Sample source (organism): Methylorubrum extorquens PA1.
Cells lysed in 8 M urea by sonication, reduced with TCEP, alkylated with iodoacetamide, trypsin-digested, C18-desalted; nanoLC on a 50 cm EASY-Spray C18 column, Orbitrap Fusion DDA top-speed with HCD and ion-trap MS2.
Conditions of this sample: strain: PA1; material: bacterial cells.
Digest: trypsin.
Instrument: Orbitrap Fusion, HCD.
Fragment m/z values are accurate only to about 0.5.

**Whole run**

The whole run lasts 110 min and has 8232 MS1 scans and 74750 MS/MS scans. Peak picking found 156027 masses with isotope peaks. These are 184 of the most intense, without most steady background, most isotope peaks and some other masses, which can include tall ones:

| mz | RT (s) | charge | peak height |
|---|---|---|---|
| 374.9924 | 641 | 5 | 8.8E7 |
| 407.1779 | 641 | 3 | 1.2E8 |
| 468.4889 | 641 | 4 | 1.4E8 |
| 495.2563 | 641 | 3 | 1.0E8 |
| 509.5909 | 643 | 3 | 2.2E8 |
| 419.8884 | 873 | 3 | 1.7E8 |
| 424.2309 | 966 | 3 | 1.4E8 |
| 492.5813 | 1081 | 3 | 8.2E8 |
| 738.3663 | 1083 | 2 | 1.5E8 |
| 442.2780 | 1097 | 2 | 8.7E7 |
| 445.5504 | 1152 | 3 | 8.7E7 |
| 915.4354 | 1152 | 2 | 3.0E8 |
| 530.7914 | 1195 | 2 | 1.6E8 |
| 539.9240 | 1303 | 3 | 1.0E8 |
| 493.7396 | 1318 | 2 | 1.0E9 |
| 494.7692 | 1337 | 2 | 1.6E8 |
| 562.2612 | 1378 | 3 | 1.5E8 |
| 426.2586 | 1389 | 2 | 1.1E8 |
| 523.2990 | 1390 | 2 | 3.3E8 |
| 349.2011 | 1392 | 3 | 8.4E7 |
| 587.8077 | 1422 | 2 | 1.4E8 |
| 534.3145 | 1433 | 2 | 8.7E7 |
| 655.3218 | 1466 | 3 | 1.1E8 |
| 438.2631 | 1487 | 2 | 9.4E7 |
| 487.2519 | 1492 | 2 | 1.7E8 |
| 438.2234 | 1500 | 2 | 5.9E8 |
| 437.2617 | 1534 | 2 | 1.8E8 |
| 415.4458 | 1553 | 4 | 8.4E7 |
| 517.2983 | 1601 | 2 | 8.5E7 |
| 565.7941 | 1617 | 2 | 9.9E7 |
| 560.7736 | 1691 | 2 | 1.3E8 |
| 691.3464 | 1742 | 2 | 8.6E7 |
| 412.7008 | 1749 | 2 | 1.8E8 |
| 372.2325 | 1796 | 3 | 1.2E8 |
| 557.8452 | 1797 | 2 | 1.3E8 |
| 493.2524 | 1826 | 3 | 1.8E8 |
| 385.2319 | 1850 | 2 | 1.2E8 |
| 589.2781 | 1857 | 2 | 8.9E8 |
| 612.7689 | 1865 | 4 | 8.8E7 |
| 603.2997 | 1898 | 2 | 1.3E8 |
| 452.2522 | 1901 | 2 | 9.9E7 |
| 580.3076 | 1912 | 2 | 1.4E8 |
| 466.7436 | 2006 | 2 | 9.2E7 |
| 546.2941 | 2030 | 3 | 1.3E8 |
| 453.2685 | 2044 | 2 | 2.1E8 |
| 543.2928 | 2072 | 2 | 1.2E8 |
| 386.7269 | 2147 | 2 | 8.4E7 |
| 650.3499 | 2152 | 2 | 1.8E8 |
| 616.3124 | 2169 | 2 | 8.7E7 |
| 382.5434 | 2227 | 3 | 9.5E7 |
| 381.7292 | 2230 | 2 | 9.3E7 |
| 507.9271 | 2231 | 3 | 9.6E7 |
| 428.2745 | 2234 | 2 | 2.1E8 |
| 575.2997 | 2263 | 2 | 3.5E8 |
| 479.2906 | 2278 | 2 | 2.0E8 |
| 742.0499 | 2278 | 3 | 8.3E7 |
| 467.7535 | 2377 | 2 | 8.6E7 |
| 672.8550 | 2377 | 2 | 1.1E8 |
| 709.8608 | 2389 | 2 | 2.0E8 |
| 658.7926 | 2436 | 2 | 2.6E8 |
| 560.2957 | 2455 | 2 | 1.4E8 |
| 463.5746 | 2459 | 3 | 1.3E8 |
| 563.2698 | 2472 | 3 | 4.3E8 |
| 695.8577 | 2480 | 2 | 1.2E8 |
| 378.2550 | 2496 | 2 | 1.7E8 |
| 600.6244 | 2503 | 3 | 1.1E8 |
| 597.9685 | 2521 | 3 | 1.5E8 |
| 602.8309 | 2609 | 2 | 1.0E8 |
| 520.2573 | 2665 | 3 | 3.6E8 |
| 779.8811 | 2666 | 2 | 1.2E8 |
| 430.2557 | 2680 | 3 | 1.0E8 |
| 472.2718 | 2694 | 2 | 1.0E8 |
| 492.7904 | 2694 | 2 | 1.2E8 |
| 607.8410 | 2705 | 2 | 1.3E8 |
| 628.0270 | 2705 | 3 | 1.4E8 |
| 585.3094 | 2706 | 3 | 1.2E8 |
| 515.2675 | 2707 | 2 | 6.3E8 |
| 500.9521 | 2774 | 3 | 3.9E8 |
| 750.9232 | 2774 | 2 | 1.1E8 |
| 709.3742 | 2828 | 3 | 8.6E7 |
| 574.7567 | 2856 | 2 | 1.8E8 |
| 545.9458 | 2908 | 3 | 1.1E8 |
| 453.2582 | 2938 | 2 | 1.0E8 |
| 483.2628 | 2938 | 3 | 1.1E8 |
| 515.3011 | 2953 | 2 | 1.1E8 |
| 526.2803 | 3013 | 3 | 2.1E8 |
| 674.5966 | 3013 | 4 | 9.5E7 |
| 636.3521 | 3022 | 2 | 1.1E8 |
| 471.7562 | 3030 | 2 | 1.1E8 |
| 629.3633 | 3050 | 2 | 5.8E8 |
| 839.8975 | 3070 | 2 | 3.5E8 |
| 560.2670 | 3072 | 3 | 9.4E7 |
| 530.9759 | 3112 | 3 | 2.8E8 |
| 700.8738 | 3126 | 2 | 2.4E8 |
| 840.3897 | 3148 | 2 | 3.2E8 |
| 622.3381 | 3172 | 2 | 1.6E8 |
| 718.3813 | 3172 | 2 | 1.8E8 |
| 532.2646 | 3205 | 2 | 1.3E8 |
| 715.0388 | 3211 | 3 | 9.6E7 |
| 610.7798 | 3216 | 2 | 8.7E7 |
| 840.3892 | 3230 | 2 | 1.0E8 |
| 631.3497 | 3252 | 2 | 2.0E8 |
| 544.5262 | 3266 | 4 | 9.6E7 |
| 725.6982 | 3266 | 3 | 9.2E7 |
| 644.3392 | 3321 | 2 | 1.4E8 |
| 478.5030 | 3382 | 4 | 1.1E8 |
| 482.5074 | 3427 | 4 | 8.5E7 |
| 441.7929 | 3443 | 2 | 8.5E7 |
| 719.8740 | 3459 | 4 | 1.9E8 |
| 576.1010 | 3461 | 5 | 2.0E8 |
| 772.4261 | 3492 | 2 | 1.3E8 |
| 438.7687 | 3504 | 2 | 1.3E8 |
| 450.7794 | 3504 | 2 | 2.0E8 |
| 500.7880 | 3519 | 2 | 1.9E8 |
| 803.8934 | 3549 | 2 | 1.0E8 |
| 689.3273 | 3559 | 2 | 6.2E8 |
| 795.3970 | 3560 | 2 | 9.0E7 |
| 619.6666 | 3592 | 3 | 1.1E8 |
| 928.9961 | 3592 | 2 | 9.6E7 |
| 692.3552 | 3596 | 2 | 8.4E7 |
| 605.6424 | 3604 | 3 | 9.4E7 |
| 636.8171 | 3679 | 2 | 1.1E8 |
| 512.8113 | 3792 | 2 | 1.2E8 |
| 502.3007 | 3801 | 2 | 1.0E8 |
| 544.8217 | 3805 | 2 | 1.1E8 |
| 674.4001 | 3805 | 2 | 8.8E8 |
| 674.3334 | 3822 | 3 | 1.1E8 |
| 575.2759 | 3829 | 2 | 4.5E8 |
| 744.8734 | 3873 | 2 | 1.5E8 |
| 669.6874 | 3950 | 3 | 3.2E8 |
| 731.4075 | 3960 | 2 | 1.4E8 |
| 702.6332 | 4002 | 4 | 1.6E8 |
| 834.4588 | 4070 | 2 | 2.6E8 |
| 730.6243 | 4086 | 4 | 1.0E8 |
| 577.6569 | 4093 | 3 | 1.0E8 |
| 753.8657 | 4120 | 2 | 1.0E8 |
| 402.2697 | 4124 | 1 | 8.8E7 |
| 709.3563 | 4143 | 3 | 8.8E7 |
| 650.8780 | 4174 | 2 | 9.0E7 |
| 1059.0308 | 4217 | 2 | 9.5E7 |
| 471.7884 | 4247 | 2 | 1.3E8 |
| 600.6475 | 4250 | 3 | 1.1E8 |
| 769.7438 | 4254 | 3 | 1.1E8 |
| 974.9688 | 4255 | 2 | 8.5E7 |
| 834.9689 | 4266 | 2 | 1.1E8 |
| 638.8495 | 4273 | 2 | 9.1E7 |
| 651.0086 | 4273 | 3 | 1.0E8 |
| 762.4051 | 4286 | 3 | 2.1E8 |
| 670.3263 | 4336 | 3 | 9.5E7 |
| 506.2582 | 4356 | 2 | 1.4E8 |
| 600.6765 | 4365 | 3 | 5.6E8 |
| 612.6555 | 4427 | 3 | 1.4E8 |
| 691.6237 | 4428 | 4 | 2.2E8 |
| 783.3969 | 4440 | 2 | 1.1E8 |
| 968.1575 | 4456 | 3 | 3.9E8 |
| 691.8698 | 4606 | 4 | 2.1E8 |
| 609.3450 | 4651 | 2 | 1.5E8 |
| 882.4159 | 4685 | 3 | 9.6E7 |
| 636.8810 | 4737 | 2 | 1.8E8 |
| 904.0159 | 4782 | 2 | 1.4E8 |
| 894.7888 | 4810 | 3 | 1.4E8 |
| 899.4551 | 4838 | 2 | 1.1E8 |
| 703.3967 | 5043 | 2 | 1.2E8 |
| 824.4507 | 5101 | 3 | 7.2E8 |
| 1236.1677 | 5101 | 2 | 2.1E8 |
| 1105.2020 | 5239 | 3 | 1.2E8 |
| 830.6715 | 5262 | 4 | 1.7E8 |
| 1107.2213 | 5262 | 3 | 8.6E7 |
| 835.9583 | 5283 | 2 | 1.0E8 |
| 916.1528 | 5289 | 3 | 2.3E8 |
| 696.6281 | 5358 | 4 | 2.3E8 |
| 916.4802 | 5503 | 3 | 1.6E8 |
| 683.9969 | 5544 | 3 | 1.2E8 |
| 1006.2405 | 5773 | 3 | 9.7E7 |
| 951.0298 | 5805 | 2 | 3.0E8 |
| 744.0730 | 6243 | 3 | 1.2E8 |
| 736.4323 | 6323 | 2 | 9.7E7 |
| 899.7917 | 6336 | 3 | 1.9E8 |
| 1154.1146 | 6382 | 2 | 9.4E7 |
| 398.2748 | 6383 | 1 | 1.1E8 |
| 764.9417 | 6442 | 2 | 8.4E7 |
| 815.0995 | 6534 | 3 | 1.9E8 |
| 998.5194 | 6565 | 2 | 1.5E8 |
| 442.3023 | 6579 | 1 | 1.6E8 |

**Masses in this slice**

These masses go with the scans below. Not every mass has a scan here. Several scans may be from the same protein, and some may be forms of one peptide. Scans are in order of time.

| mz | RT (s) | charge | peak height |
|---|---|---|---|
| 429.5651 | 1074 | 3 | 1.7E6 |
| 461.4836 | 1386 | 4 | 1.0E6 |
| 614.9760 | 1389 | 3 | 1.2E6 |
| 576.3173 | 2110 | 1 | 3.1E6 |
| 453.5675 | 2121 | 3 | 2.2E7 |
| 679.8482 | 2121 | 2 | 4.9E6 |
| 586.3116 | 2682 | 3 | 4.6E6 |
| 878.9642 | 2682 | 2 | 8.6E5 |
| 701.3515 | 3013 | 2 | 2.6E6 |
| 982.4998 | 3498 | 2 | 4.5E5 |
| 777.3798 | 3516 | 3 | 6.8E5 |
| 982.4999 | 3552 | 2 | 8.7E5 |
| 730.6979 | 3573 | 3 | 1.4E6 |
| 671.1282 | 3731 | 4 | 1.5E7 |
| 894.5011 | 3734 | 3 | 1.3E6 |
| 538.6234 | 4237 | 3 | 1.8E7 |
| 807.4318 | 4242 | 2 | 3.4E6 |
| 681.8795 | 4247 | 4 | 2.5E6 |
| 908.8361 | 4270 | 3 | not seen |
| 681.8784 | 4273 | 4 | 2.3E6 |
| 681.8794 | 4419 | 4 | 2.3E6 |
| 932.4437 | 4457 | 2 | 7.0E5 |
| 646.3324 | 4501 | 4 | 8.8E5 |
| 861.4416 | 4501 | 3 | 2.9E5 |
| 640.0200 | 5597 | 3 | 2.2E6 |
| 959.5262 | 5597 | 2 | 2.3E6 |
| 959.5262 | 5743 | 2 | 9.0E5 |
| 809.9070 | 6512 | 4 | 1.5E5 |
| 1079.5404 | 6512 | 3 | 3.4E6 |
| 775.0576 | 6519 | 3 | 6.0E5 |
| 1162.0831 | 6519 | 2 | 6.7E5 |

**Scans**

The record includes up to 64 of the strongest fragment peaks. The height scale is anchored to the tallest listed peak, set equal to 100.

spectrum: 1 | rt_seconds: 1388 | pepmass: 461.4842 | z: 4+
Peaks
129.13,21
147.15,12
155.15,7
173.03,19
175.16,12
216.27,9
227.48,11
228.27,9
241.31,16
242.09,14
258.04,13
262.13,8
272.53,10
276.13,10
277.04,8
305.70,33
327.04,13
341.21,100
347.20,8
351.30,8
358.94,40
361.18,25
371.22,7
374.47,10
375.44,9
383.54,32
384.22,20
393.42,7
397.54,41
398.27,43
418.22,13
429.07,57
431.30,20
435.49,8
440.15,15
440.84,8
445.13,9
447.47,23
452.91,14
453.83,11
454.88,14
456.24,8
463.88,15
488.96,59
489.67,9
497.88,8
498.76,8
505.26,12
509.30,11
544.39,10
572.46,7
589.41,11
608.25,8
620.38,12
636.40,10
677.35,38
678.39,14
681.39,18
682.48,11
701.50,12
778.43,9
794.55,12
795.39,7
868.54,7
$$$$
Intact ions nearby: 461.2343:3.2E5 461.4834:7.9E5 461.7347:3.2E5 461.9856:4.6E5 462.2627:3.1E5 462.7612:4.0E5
Ions assigned:
147.15: y(1) +K
276.13: y(2) +E
347.20: y(3) +A
418.22: y(4) +A
505.26: y(5) +S
620.38: y(6) +D
677.35: y(7) +G
305.70: b(6)^2+
341.21: b(7)^2+ +A
794.55: b(8) +I
397.54: b(8)^2+
497.88: b(10)^2+ +IS
488.96: b(10)-H2O^2+
129.13: a(1) or y(1)-H2O
681.39: b(7) or y(15)^2+
778.43: y(8) or y(17)^2+
678.39: y(7) 13C
795.39: b(8) 13C
Proposed peptides:
* RMGHAGAIISATGDSAAEK (firm)
Protein: Succinate--CoA ligase [ADP-forming] subunit alpha (mtkB, A0A1S1P988, Methylorubrum extorquens)

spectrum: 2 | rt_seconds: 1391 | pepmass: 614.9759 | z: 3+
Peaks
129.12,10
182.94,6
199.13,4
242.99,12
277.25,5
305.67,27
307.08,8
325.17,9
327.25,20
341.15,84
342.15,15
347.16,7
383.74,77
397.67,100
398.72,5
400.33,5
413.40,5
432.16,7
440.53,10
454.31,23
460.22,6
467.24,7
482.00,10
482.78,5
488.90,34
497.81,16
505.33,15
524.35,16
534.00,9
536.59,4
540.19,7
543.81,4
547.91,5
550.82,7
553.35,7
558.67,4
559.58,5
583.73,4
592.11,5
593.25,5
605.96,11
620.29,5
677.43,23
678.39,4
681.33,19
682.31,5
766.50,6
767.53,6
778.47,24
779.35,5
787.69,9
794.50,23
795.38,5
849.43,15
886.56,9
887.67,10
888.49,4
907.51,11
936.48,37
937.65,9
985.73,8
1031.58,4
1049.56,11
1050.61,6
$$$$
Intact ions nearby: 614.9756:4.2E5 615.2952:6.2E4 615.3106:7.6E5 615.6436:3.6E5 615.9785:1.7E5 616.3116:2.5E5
Same neutral mass as scan 1, in a different charge state and at about the same time. Recurring here: that scan's b(7)^2+, b(8), b(8)^2+, b(10)^2+, y(3), y(5), y(6) and y(7).
Ions assigned:
347.16: y(3) +AEK
505.33: y(5) +SA
620.29: y(6) +D
677.43: y(7) +G
849.43: y(9) +AT
936.48: y(10) +S
1049.56: y(11) +I
553.35: b(5)
277.25: b(5)^2+
305.67: b(6)^2+ +G
681.33: b(7) +A
341.15: b(7)^2+
794.50: b(8) +I
397.67: b(8)^2+
907.51: b(9) +I
497.81: b(10)^2+ +S
400.33: y(4)-H2O
1031.58: y(11)-H2O
327.25: b(3)-H2O
593.25: b(6)-NH3
488.90: b(10)-H2O^2+
524.35: b(11)-H2O^2+
766.50: a(8)
129.12: a(1) or y(1)-H2O
454.31: b(9)^2+ or a(4)
778.47: y(8) or y(17)^2+
678.39: y(7) 13C
682.31: b(7) 13C
795.38: b(8) 13C
937.65: y(10) 13C
1050.61: y(11) 13C
Proposed peptides:
* RMGHAGAIISATGDSAAEK (firm)
Protein: Succinate--CoA ligase [ADP-forming] subunit alpha (mtkB, A0A1S1P988, Methylorubrum extorquens)

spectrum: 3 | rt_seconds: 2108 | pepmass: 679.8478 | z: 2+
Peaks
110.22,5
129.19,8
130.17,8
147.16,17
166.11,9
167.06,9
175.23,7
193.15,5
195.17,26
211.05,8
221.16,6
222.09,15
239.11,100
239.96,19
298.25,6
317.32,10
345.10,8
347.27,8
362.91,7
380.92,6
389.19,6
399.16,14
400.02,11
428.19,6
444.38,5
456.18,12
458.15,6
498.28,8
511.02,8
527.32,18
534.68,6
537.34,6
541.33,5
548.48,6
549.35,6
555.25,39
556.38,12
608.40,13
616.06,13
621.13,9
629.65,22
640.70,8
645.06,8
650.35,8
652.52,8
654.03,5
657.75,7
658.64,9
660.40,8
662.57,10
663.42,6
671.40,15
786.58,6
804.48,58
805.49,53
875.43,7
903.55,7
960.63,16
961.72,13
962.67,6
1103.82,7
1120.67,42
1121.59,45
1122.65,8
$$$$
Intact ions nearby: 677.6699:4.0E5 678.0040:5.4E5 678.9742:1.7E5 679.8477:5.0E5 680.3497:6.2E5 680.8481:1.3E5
Ions assigned:
147.16: y(1) +K
347.27: y(3) +TV
608.40: y(5) +FN
804.48: y(7) +PV
903.55: y(8) +V
960.63: y(9) +G
1120.67: y(10) +C[Carbamidomethyl]
629.65: y(11)^2+ +H
239.11: b(2) +TH
399.16: b(3) +C[Carbamidomethyl]
456.18: b(4) +G
555.25: b(5) +V
129.19: y(1)-H2O
786.58: y(7)-H2O
221.16: b(2)-H2O
222.09: b(2)-NH3
537.34: b(5)-H2O
211.05: a(2)
428.19: a(4)
527.32: a(5)
110.22: H immonium
556.38: b(5) 13C
Proposed peptides:
* THC[Carbamidomethyl]GVPVFNTVK (firm)
Protein: Succinate--CoA ligase [ADP-forming] subunit alpha (mtkB, A0A1S1P988, Methylorubrum extorquens)

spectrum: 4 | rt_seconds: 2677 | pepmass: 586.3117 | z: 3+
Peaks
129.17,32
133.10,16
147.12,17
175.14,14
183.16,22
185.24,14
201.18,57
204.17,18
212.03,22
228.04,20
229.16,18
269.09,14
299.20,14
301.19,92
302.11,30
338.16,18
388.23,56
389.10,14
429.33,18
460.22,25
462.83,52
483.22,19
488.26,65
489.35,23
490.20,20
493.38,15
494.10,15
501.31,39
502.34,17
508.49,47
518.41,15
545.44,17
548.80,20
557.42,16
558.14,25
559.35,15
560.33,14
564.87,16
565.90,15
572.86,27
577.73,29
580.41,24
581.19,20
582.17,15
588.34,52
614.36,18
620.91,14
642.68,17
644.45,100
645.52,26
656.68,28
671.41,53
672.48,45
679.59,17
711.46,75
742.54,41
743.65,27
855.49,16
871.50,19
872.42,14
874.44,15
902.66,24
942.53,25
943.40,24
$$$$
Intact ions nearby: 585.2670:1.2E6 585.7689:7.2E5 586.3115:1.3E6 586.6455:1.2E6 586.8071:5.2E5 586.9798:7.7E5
Ions assigned:
147.12: y(1) +K
204.17: y(2) +G
301.19: y(3) +P
388.23: y(4) +S
501.31: y(5) +I
614.36: y(6) +I
671.41: y(7) +G
742.54: y(8) +A
557.42: y(11)^2+ +PNC[Carbamidomethyl]
488.26: b(4)
644.45: b(6) +VG
855.49: b(8) +PN
508.49: b(9)^2+ +C[Carbamidomethyl]
129.17: a(1)
580.41: p-H2O^3+
489.35: b(4) 13C
502.34: y(5) 13C
645.52: b(6) 13C
Proposed peptides:
* RTMVVGPNC[Carbamidomethyl]AGIISPGK (firm)
Protein: Succinate--CoA ligase [ADP-forming] subunit alpha (mtkB, A0A1S1P988, Methylorubrum extorquens)

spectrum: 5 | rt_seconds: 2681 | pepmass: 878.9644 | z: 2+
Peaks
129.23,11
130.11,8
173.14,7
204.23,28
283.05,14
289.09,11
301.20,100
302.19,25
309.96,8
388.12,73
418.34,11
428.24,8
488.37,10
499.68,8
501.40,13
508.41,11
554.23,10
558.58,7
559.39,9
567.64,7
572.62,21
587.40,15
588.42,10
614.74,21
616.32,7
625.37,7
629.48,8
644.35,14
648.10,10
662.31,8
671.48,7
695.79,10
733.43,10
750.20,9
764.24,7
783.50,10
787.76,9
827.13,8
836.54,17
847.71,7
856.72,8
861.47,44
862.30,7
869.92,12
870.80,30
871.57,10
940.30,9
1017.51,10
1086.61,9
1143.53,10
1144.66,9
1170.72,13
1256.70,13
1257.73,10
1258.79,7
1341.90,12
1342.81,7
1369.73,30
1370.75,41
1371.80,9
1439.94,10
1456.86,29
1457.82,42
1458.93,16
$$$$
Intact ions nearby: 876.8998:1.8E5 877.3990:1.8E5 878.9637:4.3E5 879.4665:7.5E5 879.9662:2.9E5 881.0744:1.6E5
The same neutral mass as scan 4, at another charge and at about the same time. Shared peaks include that scan's b(4), b(6), y(2), y(3), y(4), y(5) and y(7).
Ions assigned:
204.23: y(2) +GK
301.20: y(3) +P
388.12: y(4) +S
501.40: y(5) +I
671.48: y(7) +GI
1170.72: y(12)
488.37: b(4)
587.40: b(5) +V
644.35: b(6) +G
428.24: b(8)^2+ +PN
1086.61: b(10) +C[Carbamidomethyl]A
1143.53: b(11) +G
572.62: b(11)^2+
1256.70: b(12) +I
1369.73: b(13) +I
1456.86: b(14) +S
559.39: a(5)
616.32: a(6)
129.23: a(1) or y(1)-H2O
869.92: p-H2O^2+
1144.66: b(11) 13C
1257.73: b(12) 13C
Proposed peptides:
* RTMVVGPNC[Carbamidomethyl]AGIISPGK (firm)
Protein: Succinate--CoA ligase [ADP-forming] subunit alpha (mtkB, A0A1S1P988, Methylorubrum extorquens)

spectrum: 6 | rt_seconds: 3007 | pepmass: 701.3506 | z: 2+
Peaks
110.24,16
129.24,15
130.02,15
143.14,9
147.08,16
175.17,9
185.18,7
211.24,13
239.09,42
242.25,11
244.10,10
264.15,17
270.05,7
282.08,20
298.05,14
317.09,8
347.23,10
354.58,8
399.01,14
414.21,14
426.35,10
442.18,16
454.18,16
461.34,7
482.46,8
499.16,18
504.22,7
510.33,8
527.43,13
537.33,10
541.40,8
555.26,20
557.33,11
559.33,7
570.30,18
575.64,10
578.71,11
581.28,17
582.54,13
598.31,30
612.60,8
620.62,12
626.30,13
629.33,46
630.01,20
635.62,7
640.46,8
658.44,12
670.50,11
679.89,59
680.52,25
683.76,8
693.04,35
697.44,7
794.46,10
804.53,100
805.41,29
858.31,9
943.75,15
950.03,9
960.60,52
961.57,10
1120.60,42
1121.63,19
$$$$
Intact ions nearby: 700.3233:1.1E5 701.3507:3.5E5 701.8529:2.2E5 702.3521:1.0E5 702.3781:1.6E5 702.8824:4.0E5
Against scan 3, the neutral mass is about 43.01 Da heavier. Recurring here: scan 3's y(1), y(3), y(7), y(9), y(10) and y(11)^2+. Moved by the same mass: that scan's b(2) to 282.08, b(3) to 442.18, b(4) to 499.16, b(5) to 598.31.
Ions assigned:
147.08: y(1) +K
347.23: y(3) +TV
461.34: y(4) +N
804.53: y(7) +PVF
960.60: y(9) +GV
1120.60: y(10) +C[Carbamidomethyl]
629.33: y(11)^2+ +H
282.08: b(2) +[Carbamyl]-TH
442.18: b(3) +C[Carbamidomethyl]
499.16: b(4) +G
598.31: b(5) +V
794.46: b(7) +PV
264.15: b(2)-H2O
414.21: a(3)
570.30: a(5)
110.24: H immonium
805.41: y(7) 13C
961.57: y(9) 13C
1121.63: y(10) 13C
Proposed peptides:
* [Carbamyl]-THC[Carbamidomethyl]GVPVFNTVK (good)
Protein: Succinate--CoA ligase [ADP-forming] subunit alpha (mtkB, A0A1S1P988, Methylorubrum extorquens)

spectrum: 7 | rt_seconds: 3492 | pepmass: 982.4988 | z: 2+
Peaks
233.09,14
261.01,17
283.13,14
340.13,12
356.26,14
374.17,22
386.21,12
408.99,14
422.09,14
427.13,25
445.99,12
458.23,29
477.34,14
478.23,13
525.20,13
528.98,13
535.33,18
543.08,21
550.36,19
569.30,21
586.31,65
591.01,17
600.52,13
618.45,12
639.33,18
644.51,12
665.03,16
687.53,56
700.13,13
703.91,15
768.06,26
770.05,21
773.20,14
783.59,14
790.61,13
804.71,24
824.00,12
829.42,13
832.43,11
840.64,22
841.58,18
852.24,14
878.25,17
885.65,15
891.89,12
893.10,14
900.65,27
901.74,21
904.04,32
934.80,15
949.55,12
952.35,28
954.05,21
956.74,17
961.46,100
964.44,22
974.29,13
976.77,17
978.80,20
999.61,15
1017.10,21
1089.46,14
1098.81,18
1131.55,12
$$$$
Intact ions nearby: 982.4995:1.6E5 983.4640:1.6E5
Ions assigned:
586.31: y(6)
687.53: y(7) +T
900.65: y(10) +GGV
999.61: y(11) +V
1098.81: y(12) +V
374.17: b(3) +EMI
356.26: b(3)-H2O
233.09: a(2)
Proposed peptides:
* EMIAYGSNVVGGVTPGKGGK[Carbamyl] (speculative)
* EMIAYGSNVVGGVTPGK[Carbamyl]GGK (speculative)
These differ only in where the modification sits.
Protein: Succinate--CoA ligase [ADP-forming] subunit alpha (mtkB, A0A1S1P988, Methylorubrum extorquens), if the peptide is right

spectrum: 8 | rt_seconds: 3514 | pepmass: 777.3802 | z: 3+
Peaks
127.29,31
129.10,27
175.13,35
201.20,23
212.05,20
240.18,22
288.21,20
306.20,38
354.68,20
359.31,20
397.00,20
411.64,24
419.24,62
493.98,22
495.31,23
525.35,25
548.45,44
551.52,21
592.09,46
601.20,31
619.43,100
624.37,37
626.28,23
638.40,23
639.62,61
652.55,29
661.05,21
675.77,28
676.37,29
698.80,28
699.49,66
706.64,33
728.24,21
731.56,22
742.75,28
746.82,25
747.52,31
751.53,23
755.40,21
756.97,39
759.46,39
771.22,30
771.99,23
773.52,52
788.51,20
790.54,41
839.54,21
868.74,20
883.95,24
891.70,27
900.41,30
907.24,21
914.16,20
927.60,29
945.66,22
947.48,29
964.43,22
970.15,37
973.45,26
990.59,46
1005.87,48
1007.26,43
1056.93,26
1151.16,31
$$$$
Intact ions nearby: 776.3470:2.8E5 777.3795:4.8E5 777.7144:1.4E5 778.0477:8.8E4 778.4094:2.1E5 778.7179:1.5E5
Ions assigned:
175.13: y(1) +R
306.20: y(2) +M
419.24: y(3) +I
548.45: y(4) +E
619.43: y(5) +A
790.54: y(6) +K[Carbamyl]
990.59: y(8) +AE
661.05: y(12)^2+
746.82: y(14)^2+ +AT
638.40: b(7)
751.53: b(8) +I
592.09: b(13)^2+
706.64: b(16)^2+ +SAA
771.22: b(17)^2+ +E
675.77: b(21)^3+
288.21: y(2)-H2O
773.52: y(6)-NH3
947.48: b(20)-H2O^2+
525.35: b(6) or b(12)-H2O^2+
Proposed peptides:
* MGHAGAIISATGDSAAEK[Carbamyl]AEIMR (good)
Protein: Succinate--CoA ligase [ADP-forming] subunit alpha (mtkB, A0A1S1P988, Methylorubrum extorquens)

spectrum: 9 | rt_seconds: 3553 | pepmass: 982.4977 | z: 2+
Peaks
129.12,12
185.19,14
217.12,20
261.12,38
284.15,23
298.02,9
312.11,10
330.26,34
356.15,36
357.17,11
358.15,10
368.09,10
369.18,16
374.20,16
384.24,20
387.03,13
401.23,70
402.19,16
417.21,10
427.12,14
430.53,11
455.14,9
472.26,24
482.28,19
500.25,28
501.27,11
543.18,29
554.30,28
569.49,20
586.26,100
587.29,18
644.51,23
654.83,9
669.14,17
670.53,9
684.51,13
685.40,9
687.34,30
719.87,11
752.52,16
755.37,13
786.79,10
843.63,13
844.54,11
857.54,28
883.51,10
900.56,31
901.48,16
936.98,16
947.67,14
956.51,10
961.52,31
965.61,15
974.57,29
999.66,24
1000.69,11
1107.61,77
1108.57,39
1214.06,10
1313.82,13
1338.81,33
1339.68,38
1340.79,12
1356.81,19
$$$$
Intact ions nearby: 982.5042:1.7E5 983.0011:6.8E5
Ions assigned: no ion series assigned
Proposed peptides: not identified

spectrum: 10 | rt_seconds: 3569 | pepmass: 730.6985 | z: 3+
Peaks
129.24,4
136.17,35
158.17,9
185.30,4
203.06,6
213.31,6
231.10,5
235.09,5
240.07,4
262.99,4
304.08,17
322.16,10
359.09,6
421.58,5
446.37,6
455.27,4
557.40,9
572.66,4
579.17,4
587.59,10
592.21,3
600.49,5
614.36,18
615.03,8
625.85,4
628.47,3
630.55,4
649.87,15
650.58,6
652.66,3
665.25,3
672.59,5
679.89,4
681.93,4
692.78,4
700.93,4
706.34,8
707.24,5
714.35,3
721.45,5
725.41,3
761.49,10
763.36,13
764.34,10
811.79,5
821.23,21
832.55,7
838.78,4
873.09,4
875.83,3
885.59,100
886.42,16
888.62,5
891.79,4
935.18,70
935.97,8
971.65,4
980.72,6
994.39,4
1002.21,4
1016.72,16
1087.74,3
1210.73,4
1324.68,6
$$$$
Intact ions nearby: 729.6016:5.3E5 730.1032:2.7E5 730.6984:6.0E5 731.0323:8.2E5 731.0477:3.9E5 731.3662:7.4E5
Ions assigned:
304.08: y(2) +ER
446.37: y(4) +AA
614.36: y(12)^2+
649.87: y(13)^2+ +A
706.34: y(14)^2+ +L
763.36: y(15)^2+ +N
821.23: y(16)^2+ +D
885.59: y(17)^2+ +E
935.18: y(18)^2+ +V
1016.72: y(19)^2+ +Y
322.16: b(3) +ASY
665.25: b(6) +VED
873.09: b(17)^2+
158.17: y(1)-NH3
761.49: b(7)-H2O
136.17: Y immonium
Proposed peptides:
* ASYVEDNLAAATGRLPDAAER (firm)
Protein: Aldo/keto reductase (KEC54_21775, A0AAX3WBW0, Methylorubrum extorquens)

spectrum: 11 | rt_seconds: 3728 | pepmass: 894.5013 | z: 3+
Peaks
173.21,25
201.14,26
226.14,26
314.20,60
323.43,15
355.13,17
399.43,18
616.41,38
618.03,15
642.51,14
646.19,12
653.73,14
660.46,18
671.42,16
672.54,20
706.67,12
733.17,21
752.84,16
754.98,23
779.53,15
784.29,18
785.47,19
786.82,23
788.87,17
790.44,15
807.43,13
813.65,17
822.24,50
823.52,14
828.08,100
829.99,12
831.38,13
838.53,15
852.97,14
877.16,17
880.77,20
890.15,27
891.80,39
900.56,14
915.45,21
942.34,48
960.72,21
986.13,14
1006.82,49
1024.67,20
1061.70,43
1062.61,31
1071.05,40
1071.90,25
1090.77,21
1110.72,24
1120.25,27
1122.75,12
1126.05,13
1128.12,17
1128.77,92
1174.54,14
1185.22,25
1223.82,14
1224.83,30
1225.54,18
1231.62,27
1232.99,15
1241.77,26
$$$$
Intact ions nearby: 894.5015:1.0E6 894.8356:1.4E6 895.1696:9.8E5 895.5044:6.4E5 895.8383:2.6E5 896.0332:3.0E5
Ions assigned:
355.13: y(3) +HAK
660.46: y(6) +GTF
1061.70: y(10)
1174.54: y(11) +I
1231.62: y(12) +G
616.41: y(12)^2+
891.80: y(17)^2+
942.34: y(18)^2+ +T
1071.05: y(20)^2+ +EK
1128.12: y(21)^2+ +D
790.44: y(22)^3+ +I
828.08: y(23)^3+ +L
201.14: b(2) +SI
314.20: b(3) +L
671.42: b(6) +IDE
900.56: b(8) +KT
1110.72: b(10) +PI
890.15: b(17)^2+
1090.77: b(21)^2+
822.24: b(23)^3+ +FH
173.21: a(2)
1223.82: b(11) or b(23)-H2O^2+
1062.61: y(10) 13C
Proposed peptides:
* SILIDEKTPILVQGITGDKGTFHAK (firm)
Protein: Succinate--CoA ligase [ADP-forming] subunit alpha (mtkB, A0A1S1P988, Methylorubrum extorquens)

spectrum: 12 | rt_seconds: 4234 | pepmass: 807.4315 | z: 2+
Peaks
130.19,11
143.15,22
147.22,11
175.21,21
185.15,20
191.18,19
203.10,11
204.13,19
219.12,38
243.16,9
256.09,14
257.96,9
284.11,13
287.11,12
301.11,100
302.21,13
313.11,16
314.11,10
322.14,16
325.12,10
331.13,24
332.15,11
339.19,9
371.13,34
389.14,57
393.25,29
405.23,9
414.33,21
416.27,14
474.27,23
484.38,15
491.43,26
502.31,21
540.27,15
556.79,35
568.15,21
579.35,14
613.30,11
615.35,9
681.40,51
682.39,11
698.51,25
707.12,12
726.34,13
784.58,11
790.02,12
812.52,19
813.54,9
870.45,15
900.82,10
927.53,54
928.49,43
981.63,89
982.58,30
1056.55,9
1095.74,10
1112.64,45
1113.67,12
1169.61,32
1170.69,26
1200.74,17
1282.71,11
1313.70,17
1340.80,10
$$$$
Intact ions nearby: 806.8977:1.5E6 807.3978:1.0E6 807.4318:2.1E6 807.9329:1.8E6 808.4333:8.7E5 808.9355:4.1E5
Ions assigned:
147.22: y(1) +K
204.13: y(2) +G
301.11: y(3) +P
414.33: y(4) +L
981.63: y(9)
491.43: y(9)^2+
1112.64: y(10) +M
556.79: y(10)^2+
613.30: y(11)^2+ +I
1282.71: y(12) +G
698.51: y(13)^2+ +L
219.12: b(2) +SM
389.14: b(4) +LG
502.31: b(5) +I
1200.74: b(11)
1313.70: b(12) +L
130.19: y(1)-NH3
371.13: b(4)-H2O
484.38: b(5)-H2O
615.35: b(6)-H2O
191.18: a(2)
474.27: a(5)
982.58: y(9) 13C
1113.67: y(10) 13C
Proposed peptides:
* SMLGIMPGHIYLPGK (firm)
Protein: Succinate--CoA ligase [ADP-forming] subunit alpha (mtkB, A0A1S1P988, Methylorubrum extorquens)

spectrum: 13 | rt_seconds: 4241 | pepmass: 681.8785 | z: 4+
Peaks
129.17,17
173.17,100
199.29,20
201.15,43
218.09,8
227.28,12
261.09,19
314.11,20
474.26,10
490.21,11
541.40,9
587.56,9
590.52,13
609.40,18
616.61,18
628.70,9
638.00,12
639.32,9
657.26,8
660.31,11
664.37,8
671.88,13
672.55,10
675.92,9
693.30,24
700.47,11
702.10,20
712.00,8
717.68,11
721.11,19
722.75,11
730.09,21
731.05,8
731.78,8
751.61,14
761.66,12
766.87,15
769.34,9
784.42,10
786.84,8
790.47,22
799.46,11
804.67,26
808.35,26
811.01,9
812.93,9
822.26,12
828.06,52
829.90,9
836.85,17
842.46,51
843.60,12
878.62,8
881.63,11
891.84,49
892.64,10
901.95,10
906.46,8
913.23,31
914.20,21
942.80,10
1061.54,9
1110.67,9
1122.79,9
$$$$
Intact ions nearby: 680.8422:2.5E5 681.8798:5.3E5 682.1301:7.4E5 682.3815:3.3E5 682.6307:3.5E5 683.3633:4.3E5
Ions assigned: no ion series assigned
Proposed peptides: unidentified

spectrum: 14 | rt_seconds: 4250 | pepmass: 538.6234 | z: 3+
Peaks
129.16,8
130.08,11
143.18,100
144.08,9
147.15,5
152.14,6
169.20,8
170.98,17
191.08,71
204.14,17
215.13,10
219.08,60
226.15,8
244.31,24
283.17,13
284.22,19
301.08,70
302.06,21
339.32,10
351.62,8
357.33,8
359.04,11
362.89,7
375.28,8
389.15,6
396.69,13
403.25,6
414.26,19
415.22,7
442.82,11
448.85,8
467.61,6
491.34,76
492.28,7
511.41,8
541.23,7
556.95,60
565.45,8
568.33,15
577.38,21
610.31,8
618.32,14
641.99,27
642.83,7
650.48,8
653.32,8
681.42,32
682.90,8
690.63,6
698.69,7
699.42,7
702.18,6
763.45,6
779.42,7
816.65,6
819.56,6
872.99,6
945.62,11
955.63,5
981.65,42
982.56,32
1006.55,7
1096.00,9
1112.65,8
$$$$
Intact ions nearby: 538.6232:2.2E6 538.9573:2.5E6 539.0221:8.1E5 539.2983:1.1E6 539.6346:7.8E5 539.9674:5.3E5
Same neutral mass as scan 12, at another charge and at about the same time. Shared peaks include scan 12's y(2), y(3), y(4), y(9), y(9)^2+, y(10), y(10)^2+ and y(13)^2+.
Ions assigned:
147.15: y(1) +K
204.14: y(2) +G
301.08: y(3) +P
414.26: y(4) +L
577.38: y(5) +Y
442.82: y(8)^2+ +GHI
981.65: y(9) +P
491.34: y(9)^2+
1112.65: y(10) +M
556.95: y(10)^2+
641.99: y(12)^2+ +GI
698.69: y(13)^2+ +L
219.08: b(2) +SM
389.15: b(4) +LG
129.16: y(1)-H2O
130.08: y(1)-NH3
283.17: y(3)-H2O
284.22: y(3)-NH3
191.08: a(2)
415.22: y(4) 13C
982.56: y(9) 13C
Proposed peptides:
* SMLGIMPGHIYLPGK (firm)
Protein: Succinate--CoA ligase [ADP-forming] subunit alpha (mtkB, A0A1S1P988, Methylorubrum extorquens)

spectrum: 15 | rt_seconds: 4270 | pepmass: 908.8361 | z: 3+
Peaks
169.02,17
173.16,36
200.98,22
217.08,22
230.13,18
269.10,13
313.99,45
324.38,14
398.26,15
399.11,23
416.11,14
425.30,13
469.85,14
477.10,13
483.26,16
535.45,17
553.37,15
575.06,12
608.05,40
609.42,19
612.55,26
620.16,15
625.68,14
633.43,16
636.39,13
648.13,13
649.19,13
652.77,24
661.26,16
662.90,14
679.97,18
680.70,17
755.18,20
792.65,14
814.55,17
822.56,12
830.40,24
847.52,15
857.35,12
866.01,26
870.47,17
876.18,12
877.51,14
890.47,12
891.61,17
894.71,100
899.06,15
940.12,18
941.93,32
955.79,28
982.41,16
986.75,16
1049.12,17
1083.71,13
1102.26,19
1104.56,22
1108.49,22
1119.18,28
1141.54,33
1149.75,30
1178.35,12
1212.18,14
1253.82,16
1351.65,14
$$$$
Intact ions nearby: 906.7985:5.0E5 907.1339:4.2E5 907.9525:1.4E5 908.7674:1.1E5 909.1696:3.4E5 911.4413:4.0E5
Ions assigned: no ion series assigned
Proposed peptides: none found

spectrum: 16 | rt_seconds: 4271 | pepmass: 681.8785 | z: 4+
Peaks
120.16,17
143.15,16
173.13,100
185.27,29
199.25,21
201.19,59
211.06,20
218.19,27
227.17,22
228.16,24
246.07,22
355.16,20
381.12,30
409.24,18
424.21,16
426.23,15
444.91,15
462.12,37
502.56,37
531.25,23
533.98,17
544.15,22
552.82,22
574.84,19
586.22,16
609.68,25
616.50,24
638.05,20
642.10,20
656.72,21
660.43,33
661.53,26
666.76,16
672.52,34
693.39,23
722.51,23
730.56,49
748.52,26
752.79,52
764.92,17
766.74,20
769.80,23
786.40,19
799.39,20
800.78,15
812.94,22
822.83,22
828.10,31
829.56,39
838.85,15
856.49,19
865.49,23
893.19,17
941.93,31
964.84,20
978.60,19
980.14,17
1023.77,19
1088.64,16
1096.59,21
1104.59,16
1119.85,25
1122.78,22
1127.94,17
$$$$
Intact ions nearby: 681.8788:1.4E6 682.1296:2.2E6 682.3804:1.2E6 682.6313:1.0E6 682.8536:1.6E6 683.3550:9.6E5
Ions assigned: no ion series assigned
Proposed peptides: no peptide assigned

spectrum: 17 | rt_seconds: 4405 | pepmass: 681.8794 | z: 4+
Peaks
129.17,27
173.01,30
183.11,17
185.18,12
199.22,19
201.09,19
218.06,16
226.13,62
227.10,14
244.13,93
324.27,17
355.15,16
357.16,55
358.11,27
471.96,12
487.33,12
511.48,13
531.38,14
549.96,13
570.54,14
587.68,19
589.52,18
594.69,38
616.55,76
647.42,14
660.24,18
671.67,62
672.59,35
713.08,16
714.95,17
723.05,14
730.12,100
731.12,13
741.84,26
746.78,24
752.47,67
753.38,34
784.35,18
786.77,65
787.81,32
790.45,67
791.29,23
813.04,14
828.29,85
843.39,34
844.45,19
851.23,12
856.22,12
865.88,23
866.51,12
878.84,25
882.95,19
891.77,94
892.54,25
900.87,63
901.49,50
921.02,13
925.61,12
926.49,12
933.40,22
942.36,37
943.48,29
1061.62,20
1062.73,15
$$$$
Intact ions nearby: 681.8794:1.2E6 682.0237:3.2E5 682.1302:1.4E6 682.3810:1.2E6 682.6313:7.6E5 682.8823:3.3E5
Against scan 11, this peptide measures about 43.01 Da heavier. The peaks in common include scan 11's y(3), y(6), y(12)^2+, y(17)^2+, y(18)^2+ and y(22)^3+. Moved by the same mass: that scan's b(2) to 244.13, b(3) to 357.16.
Ions assigned:
218.06: y(2) +AK
355.15: y(3) +H
660.24: y(6) +GTF
531.38: y(10)^2+
616.55: y(12)^2+ +GI
730.12: y(14)^2+ +VQ
786.77: y(15)^2+ +L
843.39: y(16)^2+ +I
891.77: y(17)^2+ +P
594.69: y(17)^3+
942.36: y(18)^2+ +T
752.47: y(21)^3+ +DEK
790.45: y(22)^3+ +I
244.13: b(2) +[Carbamyl]-SI
357.16: b(3) +L
129.17: y(1)-H2O
201.09: y(2)-NH3
226.13: b(2)-H2O
926.49: b(8)-NH3
1061.62: y(10) or b(20)^2+
Proposed peptides:
* [Carbamyl]-SILIDEKTPILVQGITGDKGTFHAK (fair)
Protein: Succinate--CoA ligase [ADP-forming] subunit alpha (mtkB, A0A1S1P988, Methylorubrum extorquens), if the peptide is right

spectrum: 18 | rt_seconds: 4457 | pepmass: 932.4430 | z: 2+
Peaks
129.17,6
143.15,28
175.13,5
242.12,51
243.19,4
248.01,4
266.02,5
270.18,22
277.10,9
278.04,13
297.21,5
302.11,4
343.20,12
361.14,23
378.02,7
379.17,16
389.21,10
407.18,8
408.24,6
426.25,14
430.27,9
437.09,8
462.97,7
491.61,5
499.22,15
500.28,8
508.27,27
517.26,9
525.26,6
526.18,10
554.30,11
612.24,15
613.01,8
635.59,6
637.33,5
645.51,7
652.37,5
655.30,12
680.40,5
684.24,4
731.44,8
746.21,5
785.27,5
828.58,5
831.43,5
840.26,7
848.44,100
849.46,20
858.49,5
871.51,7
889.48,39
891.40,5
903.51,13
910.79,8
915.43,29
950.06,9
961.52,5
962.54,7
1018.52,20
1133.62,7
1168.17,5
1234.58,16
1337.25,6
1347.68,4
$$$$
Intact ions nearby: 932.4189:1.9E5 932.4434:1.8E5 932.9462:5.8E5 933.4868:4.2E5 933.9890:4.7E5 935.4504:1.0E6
Ions assigned:
175.13: y(1) +R
437.09: y(3) +MM
680.40: y(5) +QD
848.44: y(7) +PA
961.52: y(8) +I
1018.52: y(9) +G
1133.62: y(10) +D
1234.58: y(11) +T
1347.68: y(12) +I
270.18: b(2) +[Carbamidomethyl]-LV
430.27: b(3) +C[Carbamidomethyl]
517.26: b(4) +S
731.44: b(6) +IT
903.51: b(8) +DG
831.43: y(7)-NH3
499.22: b(4)-H2O
612.24: b(5)-H2O
143.15: a(1)
242.12: a(2)
849.46: y(7) 13C
Proposed peptides:
* [Carbamidomethyl]-LVC[Carbamidomethyl]SITDGIPAQDMMR (fair)
Protein: Succinate--CoA ligase [ADP-forming] subunit alpha (mtkB, A0A1S1P988, Methylorubrum extorquens), if the peptide is right

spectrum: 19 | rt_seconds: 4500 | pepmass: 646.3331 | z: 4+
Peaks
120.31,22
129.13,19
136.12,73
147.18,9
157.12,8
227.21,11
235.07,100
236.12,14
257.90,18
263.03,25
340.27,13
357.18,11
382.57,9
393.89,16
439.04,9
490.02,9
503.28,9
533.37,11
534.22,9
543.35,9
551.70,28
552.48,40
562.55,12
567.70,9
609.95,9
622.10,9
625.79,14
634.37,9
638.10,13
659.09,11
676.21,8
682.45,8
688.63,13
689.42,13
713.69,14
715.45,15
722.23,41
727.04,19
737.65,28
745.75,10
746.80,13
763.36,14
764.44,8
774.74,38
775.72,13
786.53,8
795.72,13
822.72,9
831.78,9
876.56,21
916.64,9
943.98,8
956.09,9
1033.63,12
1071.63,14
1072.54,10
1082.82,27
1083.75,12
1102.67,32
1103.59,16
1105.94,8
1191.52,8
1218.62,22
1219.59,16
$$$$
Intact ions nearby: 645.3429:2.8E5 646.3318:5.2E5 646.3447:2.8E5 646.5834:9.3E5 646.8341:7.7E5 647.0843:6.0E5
Ions assigned:
533.37: y(4)
634.37: y(5) +T
763.36: y(6) +E
876.56: y(7) +L
439.04: y(7)^2+
1102.67: y(9) +PE
625.79: y(10)^2+ +F
1082.82: y(17)^2+
722.23: y(17)^3+
263.03: b(2) +YV
157.12: y(1)-H2O
235.07: a(2)
136.12: Y immonium
764.44: y(6) 13C
1103.59: y(9) 13C
Proposed peptides:
* YVGVTVWRDEQFPELETVMKR (firm)
Protein: Aldo/keto reductase (KEC54_21775, A0AAX3WBW0, Methylorubrum extorquens)

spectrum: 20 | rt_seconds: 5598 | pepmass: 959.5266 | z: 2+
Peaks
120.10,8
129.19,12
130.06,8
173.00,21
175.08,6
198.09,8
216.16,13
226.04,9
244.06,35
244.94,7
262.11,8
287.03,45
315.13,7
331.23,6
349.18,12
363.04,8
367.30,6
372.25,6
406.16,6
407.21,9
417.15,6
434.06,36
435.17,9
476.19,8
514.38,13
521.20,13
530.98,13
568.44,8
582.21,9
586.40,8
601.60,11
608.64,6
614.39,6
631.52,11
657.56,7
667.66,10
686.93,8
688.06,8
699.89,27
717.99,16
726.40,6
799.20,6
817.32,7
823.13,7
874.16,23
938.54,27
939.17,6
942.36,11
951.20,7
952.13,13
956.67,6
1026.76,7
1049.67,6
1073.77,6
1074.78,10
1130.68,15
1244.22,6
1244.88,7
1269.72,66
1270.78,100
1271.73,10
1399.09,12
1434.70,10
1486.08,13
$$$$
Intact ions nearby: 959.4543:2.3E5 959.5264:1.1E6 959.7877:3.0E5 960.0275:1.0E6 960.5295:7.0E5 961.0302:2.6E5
Ions assigned:
244.06: y(2) +PK
315.13: y(3) +A
586.40: y(6) +GLT
1269.72: y(13)
699.89: y(14)^2+ +K
173.00: b(1) +[Carbamyl]-E
287.03: b(2) +N
434.06: b(3) +F
521.20: b(4) +S
631.52: b(11)^2+
226.04: y(2)-H2O
568.44: y(6)-H2O
417.15: b(3)-NH3
406.16: a(3)
817.32: a(7)
120.10: F immonium
435.17: b(3) 13C
Proposed peptides:
* [Carbamyl]-ENFSKPVIGFVAGLTAPK (good)
Protein: Succinate--CoA ligase [ADP-forming] subunit alpha (mtkB, A0A1S1P988, Methylorubrum extorquens)

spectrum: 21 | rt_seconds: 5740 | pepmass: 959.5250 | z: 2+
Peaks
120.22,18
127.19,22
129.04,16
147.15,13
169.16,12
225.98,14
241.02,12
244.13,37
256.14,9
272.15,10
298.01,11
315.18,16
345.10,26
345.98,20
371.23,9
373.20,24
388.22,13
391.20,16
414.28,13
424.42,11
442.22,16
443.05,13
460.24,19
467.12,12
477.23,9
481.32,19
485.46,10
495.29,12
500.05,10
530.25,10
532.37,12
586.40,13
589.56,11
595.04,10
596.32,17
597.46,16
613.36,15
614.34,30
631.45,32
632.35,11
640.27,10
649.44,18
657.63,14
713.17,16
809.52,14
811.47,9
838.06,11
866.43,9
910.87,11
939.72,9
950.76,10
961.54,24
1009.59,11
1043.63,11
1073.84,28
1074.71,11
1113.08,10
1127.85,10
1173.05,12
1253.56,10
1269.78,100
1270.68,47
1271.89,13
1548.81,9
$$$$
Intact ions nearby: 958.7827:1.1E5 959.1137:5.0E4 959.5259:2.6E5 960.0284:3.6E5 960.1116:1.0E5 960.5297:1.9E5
The same precursor as scan 20, but 2 min later. A modification may sit on another residue here, which would move the fragments between the two sites. Recurring here: that scan's y(3), y(6) and y(13).
Ions assigned:
147.15: y(1) +K
315.18: y(3) +AP
586.40: y(6) +GLT
1269.78: y(13)
391.20: b(3) +ENF
649.44: b(5) +SK[Carbamyl]
129.04: y(1)-H2O
373.20: b(3)-H2O
460.24: b(4)-H2O
244.13: b(2) or y(2)
631.45: b(11)^2+ or b(5)-H2O
838.06: y(16)^2+ or b(16)^2+
950.76: p-H2O^2+
120.22: F immonium
1270.68: y(13) 13C
Proposed peptides:
* ENFSK[Carbamyl]PVIGFVAGLTAPK (good)
Protein: Succinate--CoA ligase [ADP-forming] subunit alpha (mtkB, A0A1S1P988, Methylorubrum extorquens)

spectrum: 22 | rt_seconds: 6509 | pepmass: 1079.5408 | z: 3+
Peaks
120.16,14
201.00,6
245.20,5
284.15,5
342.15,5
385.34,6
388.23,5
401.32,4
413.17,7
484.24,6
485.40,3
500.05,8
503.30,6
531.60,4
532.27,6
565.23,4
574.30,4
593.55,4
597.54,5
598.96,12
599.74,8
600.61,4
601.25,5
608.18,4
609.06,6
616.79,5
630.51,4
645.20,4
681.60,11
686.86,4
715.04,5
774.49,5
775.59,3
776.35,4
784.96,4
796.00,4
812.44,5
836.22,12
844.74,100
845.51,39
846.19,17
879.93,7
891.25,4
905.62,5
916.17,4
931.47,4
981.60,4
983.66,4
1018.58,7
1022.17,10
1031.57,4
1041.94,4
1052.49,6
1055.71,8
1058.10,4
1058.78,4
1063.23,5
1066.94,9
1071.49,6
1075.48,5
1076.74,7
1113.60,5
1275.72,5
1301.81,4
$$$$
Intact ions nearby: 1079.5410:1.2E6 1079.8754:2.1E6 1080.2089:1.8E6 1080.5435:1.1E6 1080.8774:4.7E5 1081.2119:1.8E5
Ions assigned:
388.23: y(4)
503.30: y(5) +D
574.30: y(6) +A
774.49: y(8) +EA
905.62: y(9) +M
1275.72: y(13)
796.00: y(16)^2+ +PFA
844.74: y(17)^2+ +P
879.93: y(18)^2+ +A
201.00: b(2) +EA
500.05: b(5) +VEA
601.25: b(6) +T
931.47: b(10)
981.60: b(20)^2+
1071.49: y(11)-H2O
812.44: b(9)-H2O
1113.60: b(12)-H2O
120.16: F immonium
Proposed peptides:
* EAVEATGATTSITFVAPPFAADAIMEAADAGLK (good)
Protein: Succinate--CoA ligase [ADP-forming] subunit alpha (mtkB, A0A1S1P988, Methylorubrum extorquens)

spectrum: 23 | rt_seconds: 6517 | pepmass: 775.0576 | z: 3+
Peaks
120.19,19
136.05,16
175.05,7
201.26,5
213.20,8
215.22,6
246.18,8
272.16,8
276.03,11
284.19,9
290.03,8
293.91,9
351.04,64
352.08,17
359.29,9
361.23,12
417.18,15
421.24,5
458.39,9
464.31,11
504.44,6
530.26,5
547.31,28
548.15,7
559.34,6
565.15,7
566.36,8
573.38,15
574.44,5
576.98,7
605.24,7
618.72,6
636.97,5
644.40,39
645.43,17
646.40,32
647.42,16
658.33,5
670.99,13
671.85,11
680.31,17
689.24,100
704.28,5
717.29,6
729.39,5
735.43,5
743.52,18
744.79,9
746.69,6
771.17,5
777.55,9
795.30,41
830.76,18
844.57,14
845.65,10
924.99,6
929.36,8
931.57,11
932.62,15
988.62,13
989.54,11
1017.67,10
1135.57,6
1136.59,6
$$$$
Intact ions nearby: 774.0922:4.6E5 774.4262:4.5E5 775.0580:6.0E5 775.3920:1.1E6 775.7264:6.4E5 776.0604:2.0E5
Ions assigned:
175.05: y(1) +R
246.18: y(2) +A
359.29: y(3) +L
458.39: y(4) +V
573.38: y(5) +D
644.40: y(6) +A
743.52: y(7) +V
844.57: y(8) +T
931.57: y(9) +S
988.62: y(10) +G
1135.57: y(11) +F
689.24: y(14)^2+ +PGS
746.69: y(15)^2+ +D
795.30: y(16)^2+ +P
830.76: y(17)^2+ +A
351.04: b(3) +[Carbamyl]-SYG
464.31: b(4) +L
735.43: b(7) +TVA
559.34: y(11)-H2O^2+
547.31: b(5)-H2O
646.40: b(6)-H2O
120.19: F immonium
136.05: Y immonium
352.08: b(3) 13C
548.15: b(5)-H2O 13C
574.44: y(5) 13C
645.43: y(6) 13C
647.42: b(6)-H2O 13C
845.65: y(8) 13C
Proposed peptides:
* [Carbamyl]-SYGLTVAPDPGSFGSTVADVLAR (good)
Protein: Succinate--CoA ligase [ADP-forming] subunit alpha (mtkB, A0A1S1P988, Methylorubrum extorquens)

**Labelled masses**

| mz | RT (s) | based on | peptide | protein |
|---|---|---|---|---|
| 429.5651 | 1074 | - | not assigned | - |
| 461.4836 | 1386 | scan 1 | RMGHAGAIISATGDSAAEK | mtkB |
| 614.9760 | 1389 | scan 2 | RMGHAGAIISATGDSAAEK | mtkB |
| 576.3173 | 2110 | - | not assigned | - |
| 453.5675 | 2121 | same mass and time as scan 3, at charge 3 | THC[Carbamidomethyl]GVPVFNTVK | mtkB |
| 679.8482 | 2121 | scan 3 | THC[Carbamidomethyl]GVPVFNTVK | mtkB |
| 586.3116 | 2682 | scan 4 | RTMVVGPNC[Carbamidomethyl]AGIISPGK | mtkB |
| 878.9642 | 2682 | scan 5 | RTMVVGPNC[Carbamidomethyl]AGIISPGK | mtkB |
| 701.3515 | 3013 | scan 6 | [Carbamyl]-THC[Carbamidomethyl]GVPVFNTVK | mtkB |
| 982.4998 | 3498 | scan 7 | EMIAYGSNVVGGVTPGKGGK[Carbamyl] (only a guess) | mtkB, if the peptide is right |
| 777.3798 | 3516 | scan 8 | MGHAGAIISATGDSAAEK[Carbamyl]AEIMR | mtkB |
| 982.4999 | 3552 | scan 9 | not assigned | - |
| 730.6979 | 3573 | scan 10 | ASYVEDNLAAATGRLPDAAER | Aldo/keto reductase (A0AAX3WBW0) |
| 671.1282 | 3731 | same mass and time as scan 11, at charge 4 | SILIDEKTPILVQGITGDKGTFHAK | mtkB |
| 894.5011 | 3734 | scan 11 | SILIDEKTPILVQGITGDKGTFHAK | mtkB |
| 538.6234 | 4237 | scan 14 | SMLGIMPGHIYLPGK | mtkB |
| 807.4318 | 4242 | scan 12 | SMLGIMPGHIYLPGK | mtkB |
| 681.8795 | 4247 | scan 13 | not assigned | - |
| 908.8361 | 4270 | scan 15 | not assigned | - |
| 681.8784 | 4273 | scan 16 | not assigned | - |
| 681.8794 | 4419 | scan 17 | [Carbamyl]-SILIDEKTPILVQGITGDKGTFHAK (uncertain) | mtkB, if the peptide is right |
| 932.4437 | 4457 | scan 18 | [Carbamidomethyl]-LVC[Carbamidomethyl]SITDGIPAQDMMR (uncertain) | mtkB, if the peptide is right |
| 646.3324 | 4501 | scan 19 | YVGVTVWRDEQFPELETVMKR | Aldo/keto reductase (A0AAX3WBW0) |
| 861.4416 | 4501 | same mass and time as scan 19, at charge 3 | YVGVTVWRDEQFPELETVMKR | Aldo/keto reductase (A0AAX3WBW0) |
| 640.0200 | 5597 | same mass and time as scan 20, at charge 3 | [Carbamyl]-ENFSKPVIGFVAGLTAPK | mtkB |
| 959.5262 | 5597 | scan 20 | [Carbamyl]-ENFSKPVIGFVAGLTAPK | mtkB |
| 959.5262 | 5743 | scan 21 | ENFSK[Carbamyl]PVIGFVAGLTAPK | mtkB |
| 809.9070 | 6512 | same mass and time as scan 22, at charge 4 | EAVEATGATTSITFVAPPFAADAIMEAADAGLK | mtkB |
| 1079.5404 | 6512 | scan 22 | EAVEATGATTSITFVAPPFAADAIMEAADAGLK | mtkB |
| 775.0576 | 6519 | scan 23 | [Carbamyl]-SYGLTVAPDPGSFGSTVADVLAR | mtkB |
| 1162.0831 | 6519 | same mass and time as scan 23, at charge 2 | [Carbamyl]-SYGLTVAPDPGSFGSTVADVLAR | mtkB |

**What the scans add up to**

- Scans 1, 2, 3, 4, 5, 6, 8, 11, 12, 14, 20, 21, 22 and 23: 9 peptides of Succinate--CoA ligase [ADP-forming] subunit alpha (mtkB, A0A1S1P988, Methylorubrum extorquens). These scans cover residues 2-26, 47-91, 120-151, 228-245 and 248-294 of its 296 residues. Scans 7, 17 and 18 may belong here too.
- Scans 10 and 19: 2 peptides of Aldo/keto reductase (KEC54_21775, A0AAX3WBW0, Methylorubrum extorquens). These scans cover residues 171-191 and 279-299 of its 309 residues.